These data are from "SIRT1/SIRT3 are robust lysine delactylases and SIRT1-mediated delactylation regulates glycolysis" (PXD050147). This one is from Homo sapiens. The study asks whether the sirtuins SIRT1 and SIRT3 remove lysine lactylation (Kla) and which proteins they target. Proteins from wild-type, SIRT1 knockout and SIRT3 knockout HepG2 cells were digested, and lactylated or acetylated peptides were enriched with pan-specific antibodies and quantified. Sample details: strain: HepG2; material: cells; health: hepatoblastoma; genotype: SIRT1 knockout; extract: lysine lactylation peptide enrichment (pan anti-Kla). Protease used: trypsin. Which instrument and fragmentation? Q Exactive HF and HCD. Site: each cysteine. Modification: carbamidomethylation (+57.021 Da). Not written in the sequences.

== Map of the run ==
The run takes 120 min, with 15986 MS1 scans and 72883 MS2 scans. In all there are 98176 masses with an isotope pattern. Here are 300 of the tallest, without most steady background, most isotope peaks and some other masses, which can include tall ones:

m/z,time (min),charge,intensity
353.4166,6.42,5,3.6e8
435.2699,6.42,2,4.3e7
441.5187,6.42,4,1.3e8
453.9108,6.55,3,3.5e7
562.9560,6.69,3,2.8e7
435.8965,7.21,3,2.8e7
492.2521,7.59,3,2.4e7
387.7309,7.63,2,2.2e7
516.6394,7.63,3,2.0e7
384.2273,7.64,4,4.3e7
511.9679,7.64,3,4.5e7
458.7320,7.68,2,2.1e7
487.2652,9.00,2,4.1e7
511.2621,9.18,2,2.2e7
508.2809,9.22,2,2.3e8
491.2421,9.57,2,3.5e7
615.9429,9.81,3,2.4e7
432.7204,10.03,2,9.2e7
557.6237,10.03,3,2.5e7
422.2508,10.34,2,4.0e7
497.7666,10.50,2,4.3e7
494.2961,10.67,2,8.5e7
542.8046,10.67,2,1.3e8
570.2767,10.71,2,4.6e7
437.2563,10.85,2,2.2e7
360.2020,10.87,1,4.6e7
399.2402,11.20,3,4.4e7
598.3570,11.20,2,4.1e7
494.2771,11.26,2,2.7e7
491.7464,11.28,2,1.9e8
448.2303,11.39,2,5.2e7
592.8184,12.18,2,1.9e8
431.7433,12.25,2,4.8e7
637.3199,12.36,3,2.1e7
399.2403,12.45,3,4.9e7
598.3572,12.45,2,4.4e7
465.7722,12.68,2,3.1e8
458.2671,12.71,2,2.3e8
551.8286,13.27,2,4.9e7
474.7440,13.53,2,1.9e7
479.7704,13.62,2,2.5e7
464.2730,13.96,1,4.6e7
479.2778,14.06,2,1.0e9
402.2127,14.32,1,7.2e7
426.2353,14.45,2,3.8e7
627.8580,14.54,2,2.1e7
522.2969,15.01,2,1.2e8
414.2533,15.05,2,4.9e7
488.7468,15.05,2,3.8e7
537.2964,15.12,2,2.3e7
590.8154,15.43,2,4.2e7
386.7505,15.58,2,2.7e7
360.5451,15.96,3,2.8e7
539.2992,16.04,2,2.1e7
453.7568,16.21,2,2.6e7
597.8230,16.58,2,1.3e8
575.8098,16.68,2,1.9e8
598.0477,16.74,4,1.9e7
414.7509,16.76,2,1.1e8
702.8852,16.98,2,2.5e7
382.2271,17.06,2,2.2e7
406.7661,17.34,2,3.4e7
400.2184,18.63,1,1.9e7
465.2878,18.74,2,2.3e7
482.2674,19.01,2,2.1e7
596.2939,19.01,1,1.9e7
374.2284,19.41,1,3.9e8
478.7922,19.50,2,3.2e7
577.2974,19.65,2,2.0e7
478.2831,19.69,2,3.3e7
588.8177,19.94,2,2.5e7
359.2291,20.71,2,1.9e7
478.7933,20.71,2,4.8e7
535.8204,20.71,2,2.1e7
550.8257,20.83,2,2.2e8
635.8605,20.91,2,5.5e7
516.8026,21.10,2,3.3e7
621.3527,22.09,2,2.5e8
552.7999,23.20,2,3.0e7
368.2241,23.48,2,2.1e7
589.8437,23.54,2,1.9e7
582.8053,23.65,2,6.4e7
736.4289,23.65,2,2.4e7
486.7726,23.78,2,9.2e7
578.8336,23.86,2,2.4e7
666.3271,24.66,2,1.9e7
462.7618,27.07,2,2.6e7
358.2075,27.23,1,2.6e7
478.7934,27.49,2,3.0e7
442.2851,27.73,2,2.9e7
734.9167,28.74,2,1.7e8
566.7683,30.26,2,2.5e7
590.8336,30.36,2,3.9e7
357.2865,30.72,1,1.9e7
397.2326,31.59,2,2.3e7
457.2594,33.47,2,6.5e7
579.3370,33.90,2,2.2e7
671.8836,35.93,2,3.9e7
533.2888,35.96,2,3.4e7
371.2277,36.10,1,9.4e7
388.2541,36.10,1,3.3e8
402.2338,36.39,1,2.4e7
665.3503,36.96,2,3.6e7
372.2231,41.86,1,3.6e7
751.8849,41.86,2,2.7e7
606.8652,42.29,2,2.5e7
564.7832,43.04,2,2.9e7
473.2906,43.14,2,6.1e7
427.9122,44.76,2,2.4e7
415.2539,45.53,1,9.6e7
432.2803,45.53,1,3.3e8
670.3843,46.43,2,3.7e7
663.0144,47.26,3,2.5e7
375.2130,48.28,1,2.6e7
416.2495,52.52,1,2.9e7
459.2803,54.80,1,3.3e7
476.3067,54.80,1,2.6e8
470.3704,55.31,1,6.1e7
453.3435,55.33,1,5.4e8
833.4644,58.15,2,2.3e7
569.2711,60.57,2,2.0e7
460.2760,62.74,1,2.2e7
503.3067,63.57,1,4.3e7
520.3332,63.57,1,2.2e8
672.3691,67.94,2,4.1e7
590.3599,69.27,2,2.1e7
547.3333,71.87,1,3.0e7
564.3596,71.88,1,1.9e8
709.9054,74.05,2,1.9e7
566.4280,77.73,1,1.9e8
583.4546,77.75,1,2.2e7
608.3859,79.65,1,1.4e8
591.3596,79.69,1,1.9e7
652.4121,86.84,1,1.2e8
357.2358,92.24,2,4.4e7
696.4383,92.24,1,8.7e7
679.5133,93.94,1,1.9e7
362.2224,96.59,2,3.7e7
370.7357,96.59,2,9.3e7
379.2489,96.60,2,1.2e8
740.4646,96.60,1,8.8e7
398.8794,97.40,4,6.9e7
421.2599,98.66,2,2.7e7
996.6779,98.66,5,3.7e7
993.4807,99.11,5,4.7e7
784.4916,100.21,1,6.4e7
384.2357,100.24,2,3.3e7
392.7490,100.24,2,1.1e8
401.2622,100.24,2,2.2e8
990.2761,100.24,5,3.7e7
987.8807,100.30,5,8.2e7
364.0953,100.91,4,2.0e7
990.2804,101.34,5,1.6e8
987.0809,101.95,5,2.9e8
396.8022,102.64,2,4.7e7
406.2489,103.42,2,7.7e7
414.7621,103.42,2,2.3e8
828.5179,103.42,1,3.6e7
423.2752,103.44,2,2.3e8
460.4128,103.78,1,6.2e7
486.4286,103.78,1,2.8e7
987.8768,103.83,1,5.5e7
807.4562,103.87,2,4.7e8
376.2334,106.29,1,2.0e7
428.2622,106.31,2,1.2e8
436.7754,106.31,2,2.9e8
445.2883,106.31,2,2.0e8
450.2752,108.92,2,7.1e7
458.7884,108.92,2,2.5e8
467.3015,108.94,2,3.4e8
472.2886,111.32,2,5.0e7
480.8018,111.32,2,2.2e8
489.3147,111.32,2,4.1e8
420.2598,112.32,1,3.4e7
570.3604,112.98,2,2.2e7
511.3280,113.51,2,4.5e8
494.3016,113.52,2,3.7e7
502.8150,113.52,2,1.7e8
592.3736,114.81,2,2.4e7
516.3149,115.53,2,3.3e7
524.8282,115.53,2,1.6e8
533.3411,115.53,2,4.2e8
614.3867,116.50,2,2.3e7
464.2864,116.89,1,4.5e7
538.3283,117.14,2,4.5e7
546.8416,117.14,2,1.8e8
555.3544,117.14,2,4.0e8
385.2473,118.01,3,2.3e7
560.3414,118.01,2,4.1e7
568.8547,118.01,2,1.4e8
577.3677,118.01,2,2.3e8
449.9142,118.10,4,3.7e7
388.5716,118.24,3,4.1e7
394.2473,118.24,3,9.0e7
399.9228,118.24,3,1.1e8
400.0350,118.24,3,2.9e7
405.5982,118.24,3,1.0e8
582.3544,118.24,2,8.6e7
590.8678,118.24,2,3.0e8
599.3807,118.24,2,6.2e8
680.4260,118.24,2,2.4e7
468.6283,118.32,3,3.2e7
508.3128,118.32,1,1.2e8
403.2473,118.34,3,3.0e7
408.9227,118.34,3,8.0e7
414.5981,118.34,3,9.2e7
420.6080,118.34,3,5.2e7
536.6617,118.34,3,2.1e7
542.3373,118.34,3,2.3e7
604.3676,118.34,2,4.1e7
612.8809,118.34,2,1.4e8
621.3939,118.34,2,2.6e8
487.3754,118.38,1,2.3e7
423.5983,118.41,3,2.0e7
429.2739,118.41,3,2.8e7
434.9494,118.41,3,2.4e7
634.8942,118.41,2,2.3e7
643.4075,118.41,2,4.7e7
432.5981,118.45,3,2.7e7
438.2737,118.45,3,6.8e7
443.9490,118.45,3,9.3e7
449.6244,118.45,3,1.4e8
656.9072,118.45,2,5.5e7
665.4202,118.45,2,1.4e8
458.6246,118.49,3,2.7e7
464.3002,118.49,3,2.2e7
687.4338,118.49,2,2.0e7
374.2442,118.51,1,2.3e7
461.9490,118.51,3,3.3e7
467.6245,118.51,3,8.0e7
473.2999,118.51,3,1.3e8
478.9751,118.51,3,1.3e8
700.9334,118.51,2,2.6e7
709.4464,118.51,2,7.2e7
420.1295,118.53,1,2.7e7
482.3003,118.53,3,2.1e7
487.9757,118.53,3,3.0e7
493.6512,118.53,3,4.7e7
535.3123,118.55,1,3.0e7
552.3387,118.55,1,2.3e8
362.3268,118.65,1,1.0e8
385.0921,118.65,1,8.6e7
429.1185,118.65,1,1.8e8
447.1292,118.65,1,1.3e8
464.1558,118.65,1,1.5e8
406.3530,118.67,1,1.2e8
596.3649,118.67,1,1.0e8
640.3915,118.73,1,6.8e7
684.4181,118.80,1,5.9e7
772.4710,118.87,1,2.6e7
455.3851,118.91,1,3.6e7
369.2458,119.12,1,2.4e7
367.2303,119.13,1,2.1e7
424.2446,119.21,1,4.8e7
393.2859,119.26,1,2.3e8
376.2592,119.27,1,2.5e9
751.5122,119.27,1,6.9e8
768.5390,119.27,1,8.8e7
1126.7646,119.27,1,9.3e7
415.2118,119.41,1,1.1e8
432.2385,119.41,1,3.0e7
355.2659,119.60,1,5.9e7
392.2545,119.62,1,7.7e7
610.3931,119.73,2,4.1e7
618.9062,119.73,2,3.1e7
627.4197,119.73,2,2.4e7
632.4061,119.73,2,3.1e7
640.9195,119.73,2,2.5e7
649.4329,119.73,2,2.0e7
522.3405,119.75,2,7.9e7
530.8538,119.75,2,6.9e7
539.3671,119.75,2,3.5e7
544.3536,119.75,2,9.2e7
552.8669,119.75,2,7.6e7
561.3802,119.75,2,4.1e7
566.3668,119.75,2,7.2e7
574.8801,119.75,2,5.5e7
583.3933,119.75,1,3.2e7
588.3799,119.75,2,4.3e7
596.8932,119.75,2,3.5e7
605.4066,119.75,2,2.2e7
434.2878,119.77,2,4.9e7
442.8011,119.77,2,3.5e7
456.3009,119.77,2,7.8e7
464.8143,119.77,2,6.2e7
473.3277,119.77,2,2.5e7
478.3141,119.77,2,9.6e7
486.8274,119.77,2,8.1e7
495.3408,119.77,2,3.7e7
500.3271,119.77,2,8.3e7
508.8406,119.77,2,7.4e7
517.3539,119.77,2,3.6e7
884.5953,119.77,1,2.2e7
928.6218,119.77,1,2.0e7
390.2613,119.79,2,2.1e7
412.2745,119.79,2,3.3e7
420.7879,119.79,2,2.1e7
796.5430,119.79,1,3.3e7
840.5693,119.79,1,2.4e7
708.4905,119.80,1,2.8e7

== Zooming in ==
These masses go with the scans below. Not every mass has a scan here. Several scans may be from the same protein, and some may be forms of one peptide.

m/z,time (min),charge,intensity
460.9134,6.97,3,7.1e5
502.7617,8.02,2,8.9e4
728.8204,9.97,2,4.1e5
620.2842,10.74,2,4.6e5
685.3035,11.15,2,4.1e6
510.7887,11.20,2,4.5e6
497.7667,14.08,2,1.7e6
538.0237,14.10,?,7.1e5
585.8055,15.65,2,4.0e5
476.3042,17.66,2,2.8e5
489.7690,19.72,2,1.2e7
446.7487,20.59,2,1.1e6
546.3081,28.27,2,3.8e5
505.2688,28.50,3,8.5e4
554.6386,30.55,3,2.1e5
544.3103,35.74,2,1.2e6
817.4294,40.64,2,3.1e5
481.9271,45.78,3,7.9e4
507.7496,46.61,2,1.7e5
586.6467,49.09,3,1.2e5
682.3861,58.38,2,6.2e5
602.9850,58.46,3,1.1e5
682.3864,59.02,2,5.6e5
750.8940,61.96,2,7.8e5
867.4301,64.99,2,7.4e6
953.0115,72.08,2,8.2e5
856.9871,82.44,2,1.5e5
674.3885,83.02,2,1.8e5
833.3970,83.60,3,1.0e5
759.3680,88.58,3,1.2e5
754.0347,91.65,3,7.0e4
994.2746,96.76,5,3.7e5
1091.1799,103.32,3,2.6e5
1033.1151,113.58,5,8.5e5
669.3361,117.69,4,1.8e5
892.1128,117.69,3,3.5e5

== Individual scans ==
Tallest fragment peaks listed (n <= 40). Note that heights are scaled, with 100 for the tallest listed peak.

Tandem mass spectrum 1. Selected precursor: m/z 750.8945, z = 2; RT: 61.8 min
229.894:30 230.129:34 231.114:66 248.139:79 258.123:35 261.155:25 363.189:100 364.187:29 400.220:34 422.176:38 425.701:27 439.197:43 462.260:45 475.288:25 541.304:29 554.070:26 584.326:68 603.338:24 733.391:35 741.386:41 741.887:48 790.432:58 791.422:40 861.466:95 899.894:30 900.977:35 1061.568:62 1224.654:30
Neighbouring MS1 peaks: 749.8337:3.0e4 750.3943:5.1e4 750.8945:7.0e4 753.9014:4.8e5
Annotated peaks:
| m/z | ion |
|---|---|
| 363.19 | y3 +SEK |
| 462.26 | y4 +V |
| 790.43 | y7 +SQL |
| 861.47 | y8 +A |
| 1061.57 | y9 +K(lac) |
| 1224.65 | y10 +Y |
| 439.20 | b3 +QFY |
| 258.12 | b2-H2O |
| 422.18 | b3-NH3 |
| 248.14 | a2 |
| 741.39 | precursor-H2O^2 |
| 741.89 | precursor-NH3^2 |
| 364.19 | internal YK(lac) |
| 400.22 | internal ASQL |
Likeliest peptide: QFYK(lac)ASQLVSEK isolated at M+1, 0.90

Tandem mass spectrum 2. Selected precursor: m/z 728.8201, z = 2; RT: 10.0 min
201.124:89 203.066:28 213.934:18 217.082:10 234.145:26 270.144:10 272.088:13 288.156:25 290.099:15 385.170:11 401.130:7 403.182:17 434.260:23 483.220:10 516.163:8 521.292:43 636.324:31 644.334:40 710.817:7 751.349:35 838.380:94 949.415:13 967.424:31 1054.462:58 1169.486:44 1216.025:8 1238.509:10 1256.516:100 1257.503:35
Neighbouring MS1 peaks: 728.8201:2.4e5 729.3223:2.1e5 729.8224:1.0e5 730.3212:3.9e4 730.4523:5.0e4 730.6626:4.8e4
Annotated peaks:
| m/z | ion |
|---|---|
| 234.15 | y2 +SK |
| 434.26 | y3 +K(lac) |
| 521.29 | y4 +S |
| 636.32 | y5 +D |
| 751.35 | y6 +D |
| 838.38 | y7 +S |
| 967.42 | y8 +E |
| 1054.46 | y9 +S |
| 1169.49 | y10 +D |
| 1256.52 | y11 +S |
| 201.12 | b2 +SL |
| 288.16 | b3 +S |
| 403.18 | b4 +D |
| 949.42 | y8-H2O |
| 1238.51 | y11-H2O |
| 270.14 | b3-H2O |
| 385.17 | b4-H2O |
| 203.07 | internal SD |
| 217.08 | internal SE |
| 272.09 | internal SDS-H2O |
| 290.10 | internal SDS |
Likeliest peptide: SLSDSESDDSK(lac)SK, 0.75

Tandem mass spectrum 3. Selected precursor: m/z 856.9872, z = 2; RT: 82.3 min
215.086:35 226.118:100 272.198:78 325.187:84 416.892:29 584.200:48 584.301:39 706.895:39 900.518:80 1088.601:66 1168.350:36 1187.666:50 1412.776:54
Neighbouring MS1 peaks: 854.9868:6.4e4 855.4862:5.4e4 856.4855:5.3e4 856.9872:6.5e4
Annotated peaks:
| m/z | ion |
|---|---|
| 900.52 | y8 |
| 1088.60 | y10 +ST |
| 1187.67 | y11 +V |
| 1412.78 | y13 +PQ |
| 706.90 | y13^2 |
| 272.20 | a2 |
| 226.12 | internal PQ |
| 325.19 | internal VPQ |
Likeliest peptide: K(lac)VPQVSTPTLVEVSR isolated at M+1, 0.40

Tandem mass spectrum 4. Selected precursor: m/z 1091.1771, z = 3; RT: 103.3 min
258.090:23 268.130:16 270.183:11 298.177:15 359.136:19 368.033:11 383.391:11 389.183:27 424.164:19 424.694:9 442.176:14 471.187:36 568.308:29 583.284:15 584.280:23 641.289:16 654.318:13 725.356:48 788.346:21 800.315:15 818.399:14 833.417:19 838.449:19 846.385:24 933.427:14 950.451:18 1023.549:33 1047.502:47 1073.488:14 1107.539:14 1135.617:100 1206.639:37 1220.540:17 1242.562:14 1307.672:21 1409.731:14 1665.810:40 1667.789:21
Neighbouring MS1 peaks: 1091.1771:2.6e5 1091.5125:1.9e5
Annotated peaks:
| m/z | ion |
|---|---|
| 583.28 | y5 |
| 654.32 | y6 +A |
| 725.36 | y7 +A |
| 838.45 | y8 +I |
| 1135.62 | y10 +PK(lac) |
| 568.31 | y10^2 |
| 1206.64 | y11 +A |
| 1307.67 | y12 +T |
| 1665.81 | y15 +PCT |
| 833.42 | y15^2 |
| 788.35 | b7 |
| 471.19 | b4-H2O |
| 584.28 | b5-H2O |
| 641.29 | b6-H2O |
| 258.09 | internal PC |
| 270.18 | internal PK(lac)-CO |
| 298.18 | internal PK(lac) |
| 359.14 | internal PCT |
Likeliest peptide: EPFDLGEPEQSNGGFPCTTAPK(lac)IAASSSFR isolated at M+2, 0.35 / EPFDLGEPEQSN(deam)GGFPCTTAPK(lac)IAASSSFR isolated at M+1, 0.05
Either deamidation, or the instrument picked a heavier isotope.

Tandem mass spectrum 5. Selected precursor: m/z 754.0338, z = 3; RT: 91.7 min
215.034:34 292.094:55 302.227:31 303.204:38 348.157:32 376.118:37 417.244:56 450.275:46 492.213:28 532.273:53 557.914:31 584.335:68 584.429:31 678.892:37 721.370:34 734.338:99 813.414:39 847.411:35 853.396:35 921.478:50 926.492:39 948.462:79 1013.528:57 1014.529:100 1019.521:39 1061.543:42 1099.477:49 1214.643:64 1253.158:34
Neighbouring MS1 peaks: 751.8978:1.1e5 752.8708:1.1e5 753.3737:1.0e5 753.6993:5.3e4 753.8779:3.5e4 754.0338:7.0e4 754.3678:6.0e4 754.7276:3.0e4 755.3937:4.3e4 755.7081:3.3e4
Annotated peaks:
| m/z | ion |
|---|---|
| 417.24 | y3 +LER |
| 532.27 | y4 +D |
| 734.34 | y6 +SD |
| 847.41 | y7 +L |
| 948.46 | y8 +T |
| 1061.54 | y9 +L |
| 376.12 | b3 +MDE |
| 1099.48 | b9 |
Likeliest peptide: MDEISDHAK(lac)VLTLSDDLER isolated at M+1, 0.40

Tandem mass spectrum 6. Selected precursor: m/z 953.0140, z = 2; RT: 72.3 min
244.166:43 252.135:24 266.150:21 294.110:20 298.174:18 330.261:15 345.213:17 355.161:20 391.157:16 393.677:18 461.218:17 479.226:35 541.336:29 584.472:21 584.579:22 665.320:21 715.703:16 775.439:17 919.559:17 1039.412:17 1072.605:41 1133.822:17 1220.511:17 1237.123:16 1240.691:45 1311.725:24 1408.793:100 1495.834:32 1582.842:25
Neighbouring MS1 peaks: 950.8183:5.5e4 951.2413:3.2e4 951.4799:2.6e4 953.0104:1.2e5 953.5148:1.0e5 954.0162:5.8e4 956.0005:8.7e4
Annotated peaks:
| m/z | ion |
|---|---|
| 244.17 | y2 +PK |
| 345.21 | y3 +T |
| 541.34 | y5 +PV |
| 775.44 | y7 +FS |
| 1072.61 | y9 +PK(lac) |
| 1240.69 | y11 +PA |
| 1311.73 | y12 +A |
| 1408.79 | y13 +P |
| 1495.83 | y14 +S |
| 1582.84 | y15 +S |
| 252.14 | b3 +GPP |
| 665.32 | b8 |
| 479.23 | b6-H2O |
| 266.15 | internal PPA |
| 298.17 | internal PK(lac) |
Likeliest peptide: GPPASSPAPAPK(lac)FSPVTPK, 0.90

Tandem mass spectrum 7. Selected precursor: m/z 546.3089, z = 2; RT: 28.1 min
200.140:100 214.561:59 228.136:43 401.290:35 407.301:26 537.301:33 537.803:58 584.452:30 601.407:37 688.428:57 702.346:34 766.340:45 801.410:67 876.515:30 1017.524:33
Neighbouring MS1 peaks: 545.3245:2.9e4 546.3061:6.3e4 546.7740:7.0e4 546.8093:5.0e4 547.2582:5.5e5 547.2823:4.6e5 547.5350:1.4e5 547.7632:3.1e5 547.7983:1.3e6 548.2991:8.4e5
Annotated peaks:
| m/z | ion |
|---|---|
| 401.29 | y3 +LLR |
| 601.41 | y4 +K(lac) |
| 688.43 | y5 +S |
| 876.52 | y7 +ST |
| 537.30 | precursor-H2O^2 |
| 537.80 | precursor-NH3^2 |
Likeliest peptide: QSSTSK(lac)LLR, 0.90

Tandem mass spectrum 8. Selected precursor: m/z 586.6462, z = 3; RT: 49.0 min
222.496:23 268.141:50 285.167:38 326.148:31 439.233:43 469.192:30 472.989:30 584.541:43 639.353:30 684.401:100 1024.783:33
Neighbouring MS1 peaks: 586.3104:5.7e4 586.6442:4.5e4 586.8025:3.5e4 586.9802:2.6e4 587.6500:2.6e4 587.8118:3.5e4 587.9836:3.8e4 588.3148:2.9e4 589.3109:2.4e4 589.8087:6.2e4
Annotated peaks:
| m/z | ion |
|---|---|
| 684.40 | y6 |
| 285.17 | b2 +QR |
| 439.23 | b4 +PG |
| 639.35 | b5 +K(lac) |
| 268.14 | b2-NH3 |
| 326.15 | internal PNN |
Likeliest peptide: QRPGK(lac)M(ox)TWPNNIVK isolated at M+1, 0.40

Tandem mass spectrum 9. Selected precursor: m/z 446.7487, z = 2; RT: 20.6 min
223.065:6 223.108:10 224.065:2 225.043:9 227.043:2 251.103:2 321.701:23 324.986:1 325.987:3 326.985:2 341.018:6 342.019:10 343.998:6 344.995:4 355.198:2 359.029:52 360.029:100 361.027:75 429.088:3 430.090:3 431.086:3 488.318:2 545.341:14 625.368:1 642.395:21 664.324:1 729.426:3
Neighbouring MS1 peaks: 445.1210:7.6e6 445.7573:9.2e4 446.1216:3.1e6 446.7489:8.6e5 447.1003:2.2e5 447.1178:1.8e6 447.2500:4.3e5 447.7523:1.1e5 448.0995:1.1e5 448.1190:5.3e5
Annotated peaks:
| m/z | ion |
|---|---|
| 488.32 | y3 +K(lac)LR |
| 545.34 | y4 +G |
| 642.40 | y5 +P |
| 321.70 | y5^2 |
| 729.43 | y6 +S |
| 251.10 | b2 +YS |
| 625.37 | y5-NH3 |
| 223.11 | a2 |
| 355.20 | internal PGK(lac) |
Likeliest peptide: YSPGK(lac)LR, 0.85

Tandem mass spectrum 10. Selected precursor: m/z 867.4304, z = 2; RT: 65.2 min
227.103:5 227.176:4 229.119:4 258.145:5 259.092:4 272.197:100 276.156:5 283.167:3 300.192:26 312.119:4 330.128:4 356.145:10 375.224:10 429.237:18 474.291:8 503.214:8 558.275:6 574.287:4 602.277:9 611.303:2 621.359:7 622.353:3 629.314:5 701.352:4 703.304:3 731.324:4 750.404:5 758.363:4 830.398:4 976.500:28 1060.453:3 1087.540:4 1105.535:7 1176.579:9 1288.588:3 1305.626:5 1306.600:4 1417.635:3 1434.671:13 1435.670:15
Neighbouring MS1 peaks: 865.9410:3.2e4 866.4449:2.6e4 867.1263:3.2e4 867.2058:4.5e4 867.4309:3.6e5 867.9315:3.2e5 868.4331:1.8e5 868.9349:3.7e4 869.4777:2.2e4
Annotated peaks:
| m/z | ion |
|---|---|
| 276.16 | y2 +EK |
| 375.22 | y3 +V |
| 474.29 | y4 +V |
| 621.36 | y5 +F |
| 750.40 | y6 +E |
| 976.50 | y8 +PE |
| 1105.54 | y9 +E |
| 1176.58 | y10 +A |
| 1305.63 | y11 +E |
| 1434.67 | y12 +E |
| 300.19 | b2 +K(lac)V |
| 429.24 | b3 +E |
| 558.28 | b4 +E |
| 629.31 | b5 +A |
| 758.36 | b6 +E |
| 258.15 | y2-H2O |
| 1087.54 | y9-H2O |
| 1288.59 | y11-NH3 |
| 1417.64 | y12-NH3 |
| 283.17 | b2-NH3 |
| 611.30 | b5-H2O |
| 272.20 | a2 |
| 227.10 | internal EP |
| 229.12 | internal VE |
| 259.09 | internal EE |
| 312.12 | internal EEA-H2O |
| 330.13 | internal EEA |
| 356.15 | internal EPE |
| 503.21 | internal PEEF |
| 701.35 | internal PEEFVV |
| 1435.67 | y12 13C |
Likeliest peptide: K(lac)VEEAEPEEFVVEK, 0.75

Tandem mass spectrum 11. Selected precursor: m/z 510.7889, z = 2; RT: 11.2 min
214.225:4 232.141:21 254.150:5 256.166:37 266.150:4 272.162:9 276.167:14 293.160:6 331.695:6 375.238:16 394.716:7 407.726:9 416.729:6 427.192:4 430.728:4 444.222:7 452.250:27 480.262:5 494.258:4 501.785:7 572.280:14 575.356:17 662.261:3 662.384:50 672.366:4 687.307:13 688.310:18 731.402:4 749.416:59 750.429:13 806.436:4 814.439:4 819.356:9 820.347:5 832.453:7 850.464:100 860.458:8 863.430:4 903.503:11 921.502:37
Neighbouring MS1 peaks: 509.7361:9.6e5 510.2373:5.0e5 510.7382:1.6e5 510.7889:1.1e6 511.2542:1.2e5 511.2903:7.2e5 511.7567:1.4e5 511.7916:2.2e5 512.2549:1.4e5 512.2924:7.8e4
Annotated peaks:
| m/z | ion |
|---|---|
| 276.17 | y2 +TR |
| 375.24 | y3 +V |
| 575.36 | y4 +K(lac) |
| 662.38 | y5 +S |
| 331.70 | y5^2 |
| 749.42 | y6 +S |
| 850.46 | y7 +T |
| 921.50 | y8 +A |
| 272.16 | b3 +VAT |
| 731.40 | y6-H2O |
| 832.45 | y7-H2O |
| 416.73 | y7-H2O^2 |
| 452.25 | y8-H2O^2 |
| 254.15 | b3-H2O |
| 501.79 | precursor-H2O^2 |
Likeliest peptide: VATSSK(lac)VTR, 0.75

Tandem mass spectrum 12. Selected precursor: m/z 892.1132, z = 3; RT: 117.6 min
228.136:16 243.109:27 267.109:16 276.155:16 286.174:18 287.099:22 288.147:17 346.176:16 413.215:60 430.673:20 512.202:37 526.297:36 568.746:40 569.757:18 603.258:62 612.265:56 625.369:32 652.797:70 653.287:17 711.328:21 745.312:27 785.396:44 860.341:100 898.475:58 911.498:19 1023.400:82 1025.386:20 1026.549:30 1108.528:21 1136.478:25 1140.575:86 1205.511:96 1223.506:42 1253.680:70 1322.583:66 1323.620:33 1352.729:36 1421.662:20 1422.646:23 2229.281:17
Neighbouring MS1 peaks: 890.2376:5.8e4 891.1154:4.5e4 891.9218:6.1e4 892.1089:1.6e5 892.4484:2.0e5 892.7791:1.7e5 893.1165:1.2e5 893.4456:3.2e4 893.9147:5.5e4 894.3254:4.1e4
Annotated peaks:
| m/z | ion |
|---|---|
| 276.16 | y2 +EK |
| 413.22 | y3 +H |
| 526.30 | y4 +L |
| 625.37 | y5 +V |
| 785.40 | y6 +C |
| 898.48 | y7 +L |
| 1026.55 | y8 +Q |
| 1140.58 | y9 +N |
| 1253.68 | y10 +L |
| 1352.73 | y11 +V |
| 288.15 | b2 +RM |
| 745.31 | b6 |
| 860.34 | b7 +D |
| 430.67 | b7^2 |
| 1023.40 | b8 +Y |
| 512.20 | b8^2 |
| 1136.48 | b9 +L |
| 568.75 | b9^2 |
| 1223.51 | b10 +S |
| 612.27 | b10^2 |
| 1322.58 | b11 +V |
| 1421.66 | b12 +V |
| 711.33 | b12^2 |
| 1205.51 | b10-H2O |
| 603.26 | b10-H2O^2 |
| 652.80 | b11-H2O^2 |
| 653.29 | b11-NH3^2 |
| 228.14 | internal LN |
| 243.11 | internal NQ |
| 267.11 | internal HE |
| 286.17 | internal SVV |
Likeliest peptide: RMPCAEDYLSVVLNQLCVLHEK, 0.99

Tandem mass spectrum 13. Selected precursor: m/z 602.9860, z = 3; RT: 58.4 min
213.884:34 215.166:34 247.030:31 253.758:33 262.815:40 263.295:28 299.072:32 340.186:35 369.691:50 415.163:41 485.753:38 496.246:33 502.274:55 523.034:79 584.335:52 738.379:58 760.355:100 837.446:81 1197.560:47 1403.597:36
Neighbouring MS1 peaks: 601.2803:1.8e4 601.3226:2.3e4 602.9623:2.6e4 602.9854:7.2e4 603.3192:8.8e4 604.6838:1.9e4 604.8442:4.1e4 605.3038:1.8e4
Annotated peaks:
| m/z | ion |
|---|---|
| 502.27 | y4 |
| 760.36 | y6 +EE |
| 485.75 | y8^2 +PL |
| 496.25 | b4 |
| 738.38 | b6 +LE |
| 369.69 | b6^2 |
| 837.45 | b7 +V |
| 340.19 | internal PLE |
Likeliest peptide: AK(lac)SHLEVPLEENVNR, 0.35

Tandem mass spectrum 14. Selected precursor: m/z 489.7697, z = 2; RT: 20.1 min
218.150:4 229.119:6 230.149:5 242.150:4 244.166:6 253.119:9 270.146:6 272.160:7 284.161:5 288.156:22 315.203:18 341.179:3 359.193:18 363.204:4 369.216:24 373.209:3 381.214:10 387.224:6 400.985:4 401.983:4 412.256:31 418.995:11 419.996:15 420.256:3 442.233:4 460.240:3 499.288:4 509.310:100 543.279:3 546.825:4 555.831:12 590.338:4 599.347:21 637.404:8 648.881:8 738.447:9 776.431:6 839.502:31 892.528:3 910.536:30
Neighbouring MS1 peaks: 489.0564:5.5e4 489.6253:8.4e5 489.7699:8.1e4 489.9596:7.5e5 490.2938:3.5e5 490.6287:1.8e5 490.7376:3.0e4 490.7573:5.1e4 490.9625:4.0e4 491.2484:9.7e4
Annotated peaks:
| m/z | ion |
|---|---|
| 776.43 | y6 |
Likeliest peptide: TTLQKMGK(lac), 0.30 / TTLQK(lac)MGK, 0.05
Positional isomers that this scan does not fully resolve.

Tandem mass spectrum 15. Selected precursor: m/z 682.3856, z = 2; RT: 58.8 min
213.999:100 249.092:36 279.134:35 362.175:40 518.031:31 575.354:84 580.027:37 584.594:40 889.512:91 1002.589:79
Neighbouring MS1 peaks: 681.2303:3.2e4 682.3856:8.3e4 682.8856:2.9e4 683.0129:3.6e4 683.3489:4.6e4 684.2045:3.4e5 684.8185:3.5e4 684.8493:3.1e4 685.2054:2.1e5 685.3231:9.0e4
Annotated peaks:
| m/z | ion |
|---|---|
| 575.35 | y4 |
| 889.51 | y7 +NTV |
| 1002.59 | y8 +L |
| 362.18 | b3 +LTM(ox) |
| 249.09 | internal TM(ox) |
Likeliest peptide: LTM(ox)LNTVSK(lac)IR, 0.40

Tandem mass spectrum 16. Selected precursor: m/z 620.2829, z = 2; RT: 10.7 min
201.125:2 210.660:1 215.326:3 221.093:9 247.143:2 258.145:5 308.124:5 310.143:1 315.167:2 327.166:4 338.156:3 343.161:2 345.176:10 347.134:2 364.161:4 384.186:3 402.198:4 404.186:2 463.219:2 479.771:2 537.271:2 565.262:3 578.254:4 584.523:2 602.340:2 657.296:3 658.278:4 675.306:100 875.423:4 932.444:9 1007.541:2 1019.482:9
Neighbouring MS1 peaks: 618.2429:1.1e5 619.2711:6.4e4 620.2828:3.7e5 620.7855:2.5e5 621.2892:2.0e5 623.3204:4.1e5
Annotated peaks:
| m/z | ion |
|---|---|
| 404.19 | y4 |
| 578.25 | y6 +SS |
| 675.31 | y7 +P |
| 338.16 | y7^2 |
| 875.42 | y8 +K(lac) |
| 932.44 | y9 +G |
| 1019.48 | y10 +S |
| 221.09 | b2 +GY |
| 308.12 | b3 +S |
| 565.26 | b5 +GK(lac) |
| 657.30 | y7-H2O |
| 658.28 | y7-NH3 |
| 347.13 | b4-H2O |
| 537.27 | a5 |
| 258.15 | internal GK(lac) |
| 327.17 | internal SGK(lac)-H2O |
| 345.18 | internal SGK(lac) |
Likeliest peptide: GYSGK(lac)PSSGGDR, 0.90

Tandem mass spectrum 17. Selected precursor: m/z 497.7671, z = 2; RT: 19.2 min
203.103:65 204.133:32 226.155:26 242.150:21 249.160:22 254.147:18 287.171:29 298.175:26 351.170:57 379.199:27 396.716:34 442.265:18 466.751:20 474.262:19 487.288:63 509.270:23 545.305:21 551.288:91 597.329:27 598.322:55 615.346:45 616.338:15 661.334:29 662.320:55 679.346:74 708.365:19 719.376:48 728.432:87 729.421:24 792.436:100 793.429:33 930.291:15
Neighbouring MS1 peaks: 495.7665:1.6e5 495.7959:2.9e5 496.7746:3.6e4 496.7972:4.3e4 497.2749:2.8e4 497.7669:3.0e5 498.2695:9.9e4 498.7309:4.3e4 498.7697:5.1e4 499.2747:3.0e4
Annotated peaks:
| m/z | ion |
|---|---|
| 204.13 | y2 +GK |
| 351.17 | y3 +M(ox) |
| 551.29 | y4 +K(lac) |
| 679.35 | y5 +Q |
| 792.44 | y6 +L |
| 396.72 | y6^2 |
| 203.10 | b2 +TT |
| 287.17 | y3-CH4SO |
| 487.29 | y4-CH4SO |
| 615.35 | y5-CH4SO |
| 662.32 | y5-NH3 |
| 728.43 | y6-CH4SO |
| 298.18 | b3-H2O |
| 242.15 | internal LQ |
| 442.27 | internal LQK(lac) |
Likeliest peptide: TTLQK(lac)M(ox)GK, 0.90

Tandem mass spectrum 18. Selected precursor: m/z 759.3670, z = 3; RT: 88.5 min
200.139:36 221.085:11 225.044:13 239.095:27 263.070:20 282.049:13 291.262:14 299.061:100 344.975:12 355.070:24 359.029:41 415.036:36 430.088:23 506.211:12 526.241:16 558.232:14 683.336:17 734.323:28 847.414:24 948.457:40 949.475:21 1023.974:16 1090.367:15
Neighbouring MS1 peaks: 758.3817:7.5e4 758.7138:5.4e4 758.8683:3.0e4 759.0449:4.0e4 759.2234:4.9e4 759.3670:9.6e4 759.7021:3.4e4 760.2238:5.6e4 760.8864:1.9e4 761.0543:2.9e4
Annotated peaks:
| m/z | ion |
|---|---|
| 734.32 | y6 |
| 847.41 | y7 +L |
| 948.46 | y8 +T |
| 263.07 | b2 +M(ox)D |
| 558.23 | b9^2 |
Likeliest peptide: M(ox)DEISDHAK(lac)VLTLSDDLER isolated at M+1, 0.40

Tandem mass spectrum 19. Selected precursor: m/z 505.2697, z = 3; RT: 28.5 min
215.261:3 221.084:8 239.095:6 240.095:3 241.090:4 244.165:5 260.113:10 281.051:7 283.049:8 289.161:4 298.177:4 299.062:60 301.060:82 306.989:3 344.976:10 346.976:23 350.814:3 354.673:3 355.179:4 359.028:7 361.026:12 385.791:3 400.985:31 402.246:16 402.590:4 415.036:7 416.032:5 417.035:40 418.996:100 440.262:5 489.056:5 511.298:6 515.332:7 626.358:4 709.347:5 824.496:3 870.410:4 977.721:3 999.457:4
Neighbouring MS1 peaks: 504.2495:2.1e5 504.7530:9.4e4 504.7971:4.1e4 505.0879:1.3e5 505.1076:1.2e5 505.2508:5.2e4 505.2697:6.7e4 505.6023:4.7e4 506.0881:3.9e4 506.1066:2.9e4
Annotated peaks:
| m/z | ion |
|---|---|
| 289.16 | y2 +NR |
| 402.25 | y3 +L |
| 515.33 | y4 +I |
| 298.18 | b2 +K(lac)P |
| 626.36 | b5 +KAE |
| 870.41 | b7 +ED |
| 999.46 | b8 +E |
Likeliest peptide: K(lac)PKAEEDEILNR, 0.40

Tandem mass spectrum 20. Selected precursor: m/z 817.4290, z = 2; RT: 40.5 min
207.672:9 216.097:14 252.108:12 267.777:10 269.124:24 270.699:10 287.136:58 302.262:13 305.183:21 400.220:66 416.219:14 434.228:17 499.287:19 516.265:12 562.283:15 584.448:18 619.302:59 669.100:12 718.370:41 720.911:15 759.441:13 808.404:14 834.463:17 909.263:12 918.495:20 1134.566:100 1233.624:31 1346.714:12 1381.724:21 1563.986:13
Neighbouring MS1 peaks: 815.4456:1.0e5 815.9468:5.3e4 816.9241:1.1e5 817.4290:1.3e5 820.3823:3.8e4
Annotated peaks:
| m/z | ion |
|---|---|
| 305.18 | y3 +GTK |
| 434.23 | y4 +E |
| 562.28 | y6 +GA |
| 619.30 | y7 +G |
| 718.37 | y8 +V |
| 918.50 | y9 +K(lac) |
| 1134.57 | y11 +SE |
| 1233.62 | y12 +V |
| 1346.71 | y13 +L |
| 287.14 | b3 +ASQ |
| 400.22 | b4 +L |
| 499.29 | b5 +V |
| 416.22 | y4-H2O |
| 269.12 | b3-H2O |
| 808.40 | precursor-NH3^2 |
| 216.10 | internal SQ |
| 516.27 | internal VSEK(lac) |
Likeliest peptide: ASQLVSEK(lac)VGGAEGTK isolated at M+1, 0.90

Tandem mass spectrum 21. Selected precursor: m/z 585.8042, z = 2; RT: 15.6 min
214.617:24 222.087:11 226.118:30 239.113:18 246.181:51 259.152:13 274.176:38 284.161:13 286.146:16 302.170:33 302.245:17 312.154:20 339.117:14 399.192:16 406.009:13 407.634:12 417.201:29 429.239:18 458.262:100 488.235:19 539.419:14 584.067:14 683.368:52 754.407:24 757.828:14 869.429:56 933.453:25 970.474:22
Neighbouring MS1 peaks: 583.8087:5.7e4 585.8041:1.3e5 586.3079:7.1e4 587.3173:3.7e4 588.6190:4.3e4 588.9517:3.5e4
Annotated peaks:
| m/z | ion |
|---|---|
| 246.18 | y2 +VK |
| 458.26 | y4 +PD |
| 683.37 | y6 +PQ |
| 754.41 | y7 +A |
| 869.43 | y8 +D |
| 970.47 | y9 +T |
| 302.17 | b2 +K(lac)T |
| 417.20 | b3 +D |
| 488.24 | b4 +A |
| 284.16 | b2-H2O |
| 399.19 | b3-H2O |
| 274.18 | a2 |
| 226.12 | internal PQ |
| 312.15 | internal PDV |
Likeliest peptide: K(lac)TDAPQPDVK, 0.75

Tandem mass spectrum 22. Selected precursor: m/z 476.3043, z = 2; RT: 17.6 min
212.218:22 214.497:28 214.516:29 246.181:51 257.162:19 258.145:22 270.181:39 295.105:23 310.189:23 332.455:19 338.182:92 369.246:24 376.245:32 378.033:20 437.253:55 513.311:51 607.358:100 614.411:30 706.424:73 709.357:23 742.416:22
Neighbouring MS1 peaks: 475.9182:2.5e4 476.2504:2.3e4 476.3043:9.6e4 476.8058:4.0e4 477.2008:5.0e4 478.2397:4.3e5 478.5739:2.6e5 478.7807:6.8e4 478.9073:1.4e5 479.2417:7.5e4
Annotated peaks:
| m/z | ion |
|---|---|
| 246.18 | y2 +VK |
| 376.25 | y7^2 |
| 338.18 | b2 +K(lac)H |
| 437.25 | b3 +V |
| 607.36 | b5 +VA |
| 706.42 | b6 +V |
| 310.19 | a2 |
| 270.18 | internal VVA |
Likeliest peptide: K(lac)HVVAVVK, 0.90

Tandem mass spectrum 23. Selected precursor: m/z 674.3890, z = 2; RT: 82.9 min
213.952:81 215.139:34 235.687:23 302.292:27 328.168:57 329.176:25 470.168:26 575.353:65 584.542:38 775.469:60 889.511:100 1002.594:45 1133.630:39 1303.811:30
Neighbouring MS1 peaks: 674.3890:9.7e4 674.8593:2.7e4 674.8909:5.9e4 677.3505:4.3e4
Annotated peaks:
| m/z | ion |
|---|---|
| 575.35 | y4 |
| 775.47 | y6 +TV |
| 889.51 | y7 +N |
| 1002.59 | y8 +L |
| 1133.63 | y9 +M |
| 215.14 | b2 +LT |
| 328.17 | b3-H2O |
Likeliest peptide: LTMLNTVSK(lac)IR, 0.75

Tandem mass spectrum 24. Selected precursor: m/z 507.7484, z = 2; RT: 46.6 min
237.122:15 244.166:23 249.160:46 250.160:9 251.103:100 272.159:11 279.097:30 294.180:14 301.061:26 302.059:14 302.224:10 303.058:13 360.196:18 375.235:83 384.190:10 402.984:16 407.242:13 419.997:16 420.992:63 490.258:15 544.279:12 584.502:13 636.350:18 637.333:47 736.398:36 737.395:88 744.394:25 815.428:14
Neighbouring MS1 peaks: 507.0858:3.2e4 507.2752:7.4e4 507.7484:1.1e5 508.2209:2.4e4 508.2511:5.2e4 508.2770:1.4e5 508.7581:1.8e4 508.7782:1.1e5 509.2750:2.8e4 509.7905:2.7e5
Annotated peaks:
| m/z | ion |
|---|---|
| 375.24 | y2 +K(lac)R |
| 490.26 | y3 +D |
| 637.33 | y4 +F |
| 736.40 | y5 +V |
| 279.10 | b2 +DY |
| 251.10 | a2 |
Likeliest peptide: DYVFDK(lac)R, 0.90

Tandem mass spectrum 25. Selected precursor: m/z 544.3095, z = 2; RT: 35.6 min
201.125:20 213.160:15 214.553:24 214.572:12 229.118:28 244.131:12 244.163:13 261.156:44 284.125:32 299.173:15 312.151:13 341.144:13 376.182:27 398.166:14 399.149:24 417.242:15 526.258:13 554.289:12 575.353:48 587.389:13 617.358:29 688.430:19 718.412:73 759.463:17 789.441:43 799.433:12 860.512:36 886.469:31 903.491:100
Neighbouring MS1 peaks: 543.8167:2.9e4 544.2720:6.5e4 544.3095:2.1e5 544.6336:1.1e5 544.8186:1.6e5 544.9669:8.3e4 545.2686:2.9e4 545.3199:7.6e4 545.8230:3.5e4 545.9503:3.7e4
Annotated peaks:
| m/z | ion |
|---|---|
| 417.24 | y3 +LER |
| 617.36 | y4 +K(lac) |
| 718.41 | y5 +T |
| 789.44 | y6 +A |
| 903.49 | y7 +N |
| 299.17 | b3 +ALN |
| 886.47 | y7-NH3 |
Likeliest peptide: ALNATK(lac)LER, 0.90

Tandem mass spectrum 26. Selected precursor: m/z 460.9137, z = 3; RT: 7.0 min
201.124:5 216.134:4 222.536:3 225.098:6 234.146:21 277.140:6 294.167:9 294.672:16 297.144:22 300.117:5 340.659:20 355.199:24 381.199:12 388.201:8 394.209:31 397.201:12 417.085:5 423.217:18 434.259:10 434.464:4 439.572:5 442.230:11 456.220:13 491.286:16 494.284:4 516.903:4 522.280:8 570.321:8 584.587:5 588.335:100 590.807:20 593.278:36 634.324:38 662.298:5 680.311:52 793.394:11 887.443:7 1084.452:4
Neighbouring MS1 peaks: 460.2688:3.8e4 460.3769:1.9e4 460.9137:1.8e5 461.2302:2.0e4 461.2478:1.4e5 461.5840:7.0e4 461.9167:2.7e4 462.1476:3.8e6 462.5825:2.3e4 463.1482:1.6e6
Annotated peaks:
| m/z | ion |
|---|---|
| 234.15 | y2 +SK |
| 434.26 | y3 +K(lac) |
| 491.29 | y4 +G |
| 588.34 | y5 +P |
| 294.67 | y5^2 |
| 887.44 | y8 +PSD |
| 522.28 | y9^2 +R |
| 590.81 | y10^2 +H |
| 394.21 | y10^3 |
| 634.32 | y11^2 +S |
| 423.22 | y11^3 |
| 201.12 | b2 +LS |
| 494.28 | b4 +HR |
| 793.39 | b7 +PSD |
| 397.20 | b7^2 |
| 216.13 | y2-H2O |
| 570.32 | y5-H2O |
| 388.20 | b7-H2O^2 |
| 225.10 | internal SH |
| 294.17 | internal HR |
| 300.12 | internal PSD |
| 355.20 | internal PGK(lac) |
| 381.20 | internal SHR |
| 442.23 | internal PGK(lac)S |
| 456.22 | internal RPSD |
Likeliest peptide: LSHRPSDPGK(lac)SK, 0.90

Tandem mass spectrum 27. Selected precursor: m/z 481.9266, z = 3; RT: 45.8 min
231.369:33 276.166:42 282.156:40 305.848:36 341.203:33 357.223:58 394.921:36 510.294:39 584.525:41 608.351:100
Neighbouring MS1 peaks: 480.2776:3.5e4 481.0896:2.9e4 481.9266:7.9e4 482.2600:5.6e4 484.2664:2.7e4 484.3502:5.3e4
Annotated peaks:
| m/z | ion |
|---|---|
| 510.29 | y4 |
| 357.22 | b2 +K(lac)R |
| 276.17 | b4^2 +PP |
| 608.35 | b5 +G |
Likeliest peptide: K(lac)RPPGYYSYLK, 0.40

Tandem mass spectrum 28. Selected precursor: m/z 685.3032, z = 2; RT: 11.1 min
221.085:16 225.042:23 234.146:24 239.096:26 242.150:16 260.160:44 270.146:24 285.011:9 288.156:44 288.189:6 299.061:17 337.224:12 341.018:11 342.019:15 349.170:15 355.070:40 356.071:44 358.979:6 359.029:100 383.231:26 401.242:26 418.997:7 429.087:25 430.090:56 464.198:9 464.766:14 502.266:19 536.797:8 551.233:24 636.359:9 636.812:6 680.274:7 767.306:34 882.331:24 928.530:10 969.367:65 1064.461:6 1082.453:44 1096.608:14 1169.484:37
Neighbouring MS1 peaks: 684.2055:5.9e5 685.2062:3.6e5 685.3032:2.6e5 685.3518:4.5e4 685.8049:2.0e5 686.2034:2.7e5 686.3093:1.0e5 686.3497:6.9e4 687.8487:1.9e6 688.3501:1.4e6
Annotated peaks:
| m/z | ion |
|---|---|
| 234.15 | y2 +SK |
| 349.17 | y3 +D |
| 464.20 | y4 +D |
| 551.23 | y5 +S |
| 680.27 | y6 +E |
| 767.31 | y7 +S |
| 882.33 | y8 +D |
| 969.37 | y9 +S |
| 1082.45 | y10 +L |
| 1169.48 | y11 +S |
| 288.16 | b2 +K(lac)S |
| 401.24 | b3 +L |
| 270.15 | b2-H2O |
| 383.23 | b3-H2O |
| 260.16 | a2 |
Likeliest peptide: K(lac)SLSDSESDDSK, 0.75

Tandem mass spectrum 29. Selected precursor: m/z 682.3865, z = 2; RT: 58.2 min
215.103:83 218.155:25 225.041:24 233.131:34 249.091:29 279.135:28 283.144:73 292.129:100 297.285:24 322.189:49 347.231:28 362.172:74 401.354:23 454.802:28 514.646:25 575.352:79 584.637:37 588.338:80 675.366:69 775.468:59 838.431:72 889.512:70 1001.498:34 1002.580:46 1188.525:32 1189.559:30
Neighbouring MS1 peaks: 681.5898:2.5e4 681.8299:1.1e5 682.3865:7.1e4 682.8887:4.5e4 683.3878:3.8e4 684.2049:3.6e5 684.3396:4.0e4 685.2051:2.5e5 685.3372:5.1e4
Annotated peaks:
| m/z | ion |
|---|---|
| 575.35 | y4 |
| 775.47 | y6 +TV |
| 889.51 | y7 +N |
| 362.17 | b3 +LTM(ox) |
Likeliest peptide: LTM(ox)LNTVSK(lac)IR, 0.40

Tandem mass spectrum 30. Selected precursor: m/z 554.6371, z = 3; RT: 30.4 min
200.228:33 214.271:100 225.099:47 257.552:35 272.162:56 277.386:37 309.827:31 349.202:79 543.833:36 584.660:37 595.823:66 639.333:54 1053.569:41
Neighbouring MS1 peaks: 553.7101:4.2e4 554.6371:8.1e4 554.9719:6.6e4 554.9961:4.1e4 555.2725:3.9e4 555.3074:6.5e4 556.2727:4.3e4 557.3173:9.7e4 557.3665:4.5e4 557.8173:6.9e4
Annotated peaks:
| m/z | ion |
|---|---|
| 349.20 | y5^2 |
| 1053.57 | y8 +QDI |
| 595.82 | y9^2 +H |
| 639.33 | y10^2 +S |
| 272.16 | b3 +SAL |
| 225.10 | internal SH |
Likeliest peptide: SALLSHQDIHNK(lac)VK, 0.25 / SALLSHQDIHNKVK(lac), 0.10
Positional isomers that this scan does not fully resolve.

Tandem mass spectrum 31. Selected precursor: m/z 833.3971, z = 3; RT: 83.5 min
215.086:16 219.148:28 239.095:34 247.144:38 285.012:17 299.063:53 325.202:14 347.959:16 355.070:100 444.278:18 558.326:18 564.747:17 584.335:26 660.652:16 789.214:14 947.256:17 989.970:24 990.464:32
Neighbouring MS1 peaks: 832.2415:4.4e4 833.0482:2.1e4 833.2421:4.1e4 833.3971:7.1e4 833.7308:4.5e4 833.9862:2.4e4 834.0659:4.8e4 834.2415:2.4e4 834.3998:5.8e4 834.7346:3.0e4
Annotated peaks:
| m/z | ion |
|---|---|
| 444.28 | y3 +PK(lac)K |
| 558.33 | y4 +N |
| 989.97 | y16^2 |
| 247.14 | b2 +FV |
| 219.15 | a2 |
| 990.46 | y16^2 13C |
Likeliest peptide: FVLCPECENPETDLHVNPK(lac)K, 0.35

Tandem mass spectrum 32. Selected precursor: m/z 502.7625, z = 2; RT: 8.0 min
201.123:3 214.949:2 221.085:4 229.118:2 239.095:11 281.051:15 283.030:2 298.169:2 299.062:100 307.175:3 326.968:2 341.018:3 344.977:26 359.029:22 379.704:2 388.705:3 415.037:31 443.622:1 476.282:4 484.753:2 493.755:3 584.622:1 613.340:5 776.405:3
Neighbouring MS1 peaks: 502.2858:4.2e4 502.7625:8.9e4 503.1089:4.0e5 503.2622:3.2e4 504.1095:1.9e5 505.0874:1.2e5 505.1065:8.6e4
Annotated peaks:
| m/z | ion |
|---|---|
| 476.28 | y3 +TK(lac)R |
| 613.34 | y4 +H |
| 307.18 | y4^2 |
| 776.41 | y5 +Y |
| 388.71 | y5^2 |
| 229.12 | b2 +EV |
| 298.17 | y4-H2O^2 |
| 379.70 | y5-H2O^2 |
| 201.12 | a2 |
| 493.76 | precursor-H2O^2 |
Likeliest peptide: EVYHTK(lac)R, 0.40

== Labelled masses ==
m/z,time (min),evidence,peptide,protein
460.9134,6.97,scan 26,LSHRPSDPGK(lac)SK,CDYL2
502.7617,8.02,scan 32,EVYHTK(lac)R (only a guess),"DCAF13, if the peptide is right"
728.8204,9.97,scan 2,SLSDSESDDSK(lac)SK (uncertain),"CBX3, if the peptide is right"
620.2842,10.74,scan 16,GYSGK(lac)PSSGGDR,CDYL2
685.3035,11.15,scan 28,K(lac)SLSDSESDDSK (uncertain),"CBX3, if the peptide is right"
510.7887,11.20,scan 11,VATSSK(lac)VTR (uncertain),"CCDC124, if the peptide is right"
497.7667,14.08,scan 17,TTLQK(lac)M(ox)GK,CBX3
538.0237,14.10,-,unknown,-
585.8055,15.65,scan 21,K(lac)TDAPQPDVK (uncertain),"CANX, if the peptide is right"
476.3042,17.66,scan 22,K(lac)HVVAVVK,DCAF13
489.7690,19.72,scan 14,TTLQKMGK(lac) (only a guess),"CBX3, if the peptide is right"
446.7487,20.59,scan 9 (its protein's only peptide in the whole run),YSPGK(lac)LR,MXRA7 (rests on one peptide)
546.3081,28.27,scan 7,QSSTSK(lac)LLR,CDYL2
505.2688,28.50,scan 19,K(lac)PKAEEDEILNR (only a guess),"CANX, if the peptide is right"
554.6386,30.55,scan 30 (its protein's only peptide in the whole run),SALLSHQDIHNK(lac)VK (only a guess),"ZKSCAN8, if the peptide is right (rests on one peptide)"
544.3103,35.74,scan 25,ALNATK(lac)LER,DCAF13
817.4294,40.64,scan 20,ASQLVSEK(lac)VGGAEGTK isolated at M+1,SH3GL1
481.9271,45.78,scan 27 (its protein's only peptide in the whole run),K(lac)RPPGYYSYLK (only a guess),"USP10, if the peptide is right (rests on one peptide)"
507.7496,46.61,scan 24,DYVFDK(lac)R,CDYL2
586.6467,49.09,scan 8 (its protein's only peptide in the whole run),QRPGK(lac)M(ox)TWPNNIVK isolated at M+1 (only a guess),"ASH2L, if the peptide is right (rests on one peptide)"
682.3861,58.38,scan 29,LTM(ox)LNTVSK(lac)IR (only a guess),"SH3GL1, if the peptide is right"
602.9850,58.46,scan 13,AK(lac)SHLEVPLEENVNR (only a guess),"CCDC124, if the peptide is right"
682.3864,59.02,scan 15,LTM(ox)LNTVSK(lac)IR (only a guess),"SH3GL1, if the peptide is right"
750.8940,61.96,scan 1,QFYK(lac)ASQLVSEK isolated at M+1,SH3GL1
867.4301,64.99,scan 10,K(lac)VEEAEPEEFVVEK (uncertain),"CBX3, if the peptide is right"
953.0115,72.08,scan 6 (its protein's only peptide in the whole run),GPPASSPAPAPK(lac)FSPVTPK,ZYX (rests on one peptide)
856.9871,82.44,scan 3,K(lac)VPQVSTPTLVEVSR isolated at M+1 (only a guess),"ALB, if the peptide is right"
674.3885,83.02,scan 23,LTMLNTVSK(lac)IR (uncertain),"SH3GL1, if the peptide is right"
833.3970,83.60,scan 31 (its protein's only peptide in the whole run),FVLCPECENPETDLHVNPK(lac)K (only a guess),"EIF5, if the peptide is right (rests on one peptide)"
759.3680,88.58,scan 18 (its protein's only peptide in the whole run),M(ox)DEISDHAK(lac)VLTLSDDLER isolated at M+1 (only a guess),"EIF5, if the peptide is right (rests on one peptide)"
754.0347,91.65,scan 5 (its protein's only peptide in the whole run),MDEISDHAK(lac)VLTLSDDLER isolated at M+1 (only a guess),"EIF5, if the peptide is right (rests on one peptide)"
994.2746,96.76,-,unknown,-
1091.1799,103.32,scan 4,EPFDLGEPEQSNGGFPCTTAPK(lac)IAASSSFR isolated at M+2 (only a guess),"SH3GL1, if the peptide is right"
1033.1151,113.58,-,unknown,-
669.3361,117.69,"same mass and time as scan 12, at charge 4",RMPCAEDYLSVVLNQLCVLHEK,ALB
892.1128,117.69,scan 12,RMPCAEDYLSVVLNQLCVLHEK,ALB

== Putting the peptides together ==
- Scans 1 and 20: 2 peptides of Endophilin-A2 (SH3GL1, Q99961). These scans cover residues 9-28 of its 368 residues. Scans 4, 15, 23 and 29 may belong here too.
- Scans 7, 16, 24 and 26: 4 peptides of Chromodomain Y-like protein 2 (CDYL2, Q8N8U2). These scans cover residues 71-79, 89-100, 119-130 and 229-235 of its 506 residues.
- Scans 22 and 25: 2 peptides of DDB1- and CUL4-associated factor 13 (DCAF13, Q9NV06). These scans cover residues 44-52 and 438-445 of its 445 residues. Scan 32 may belong here too.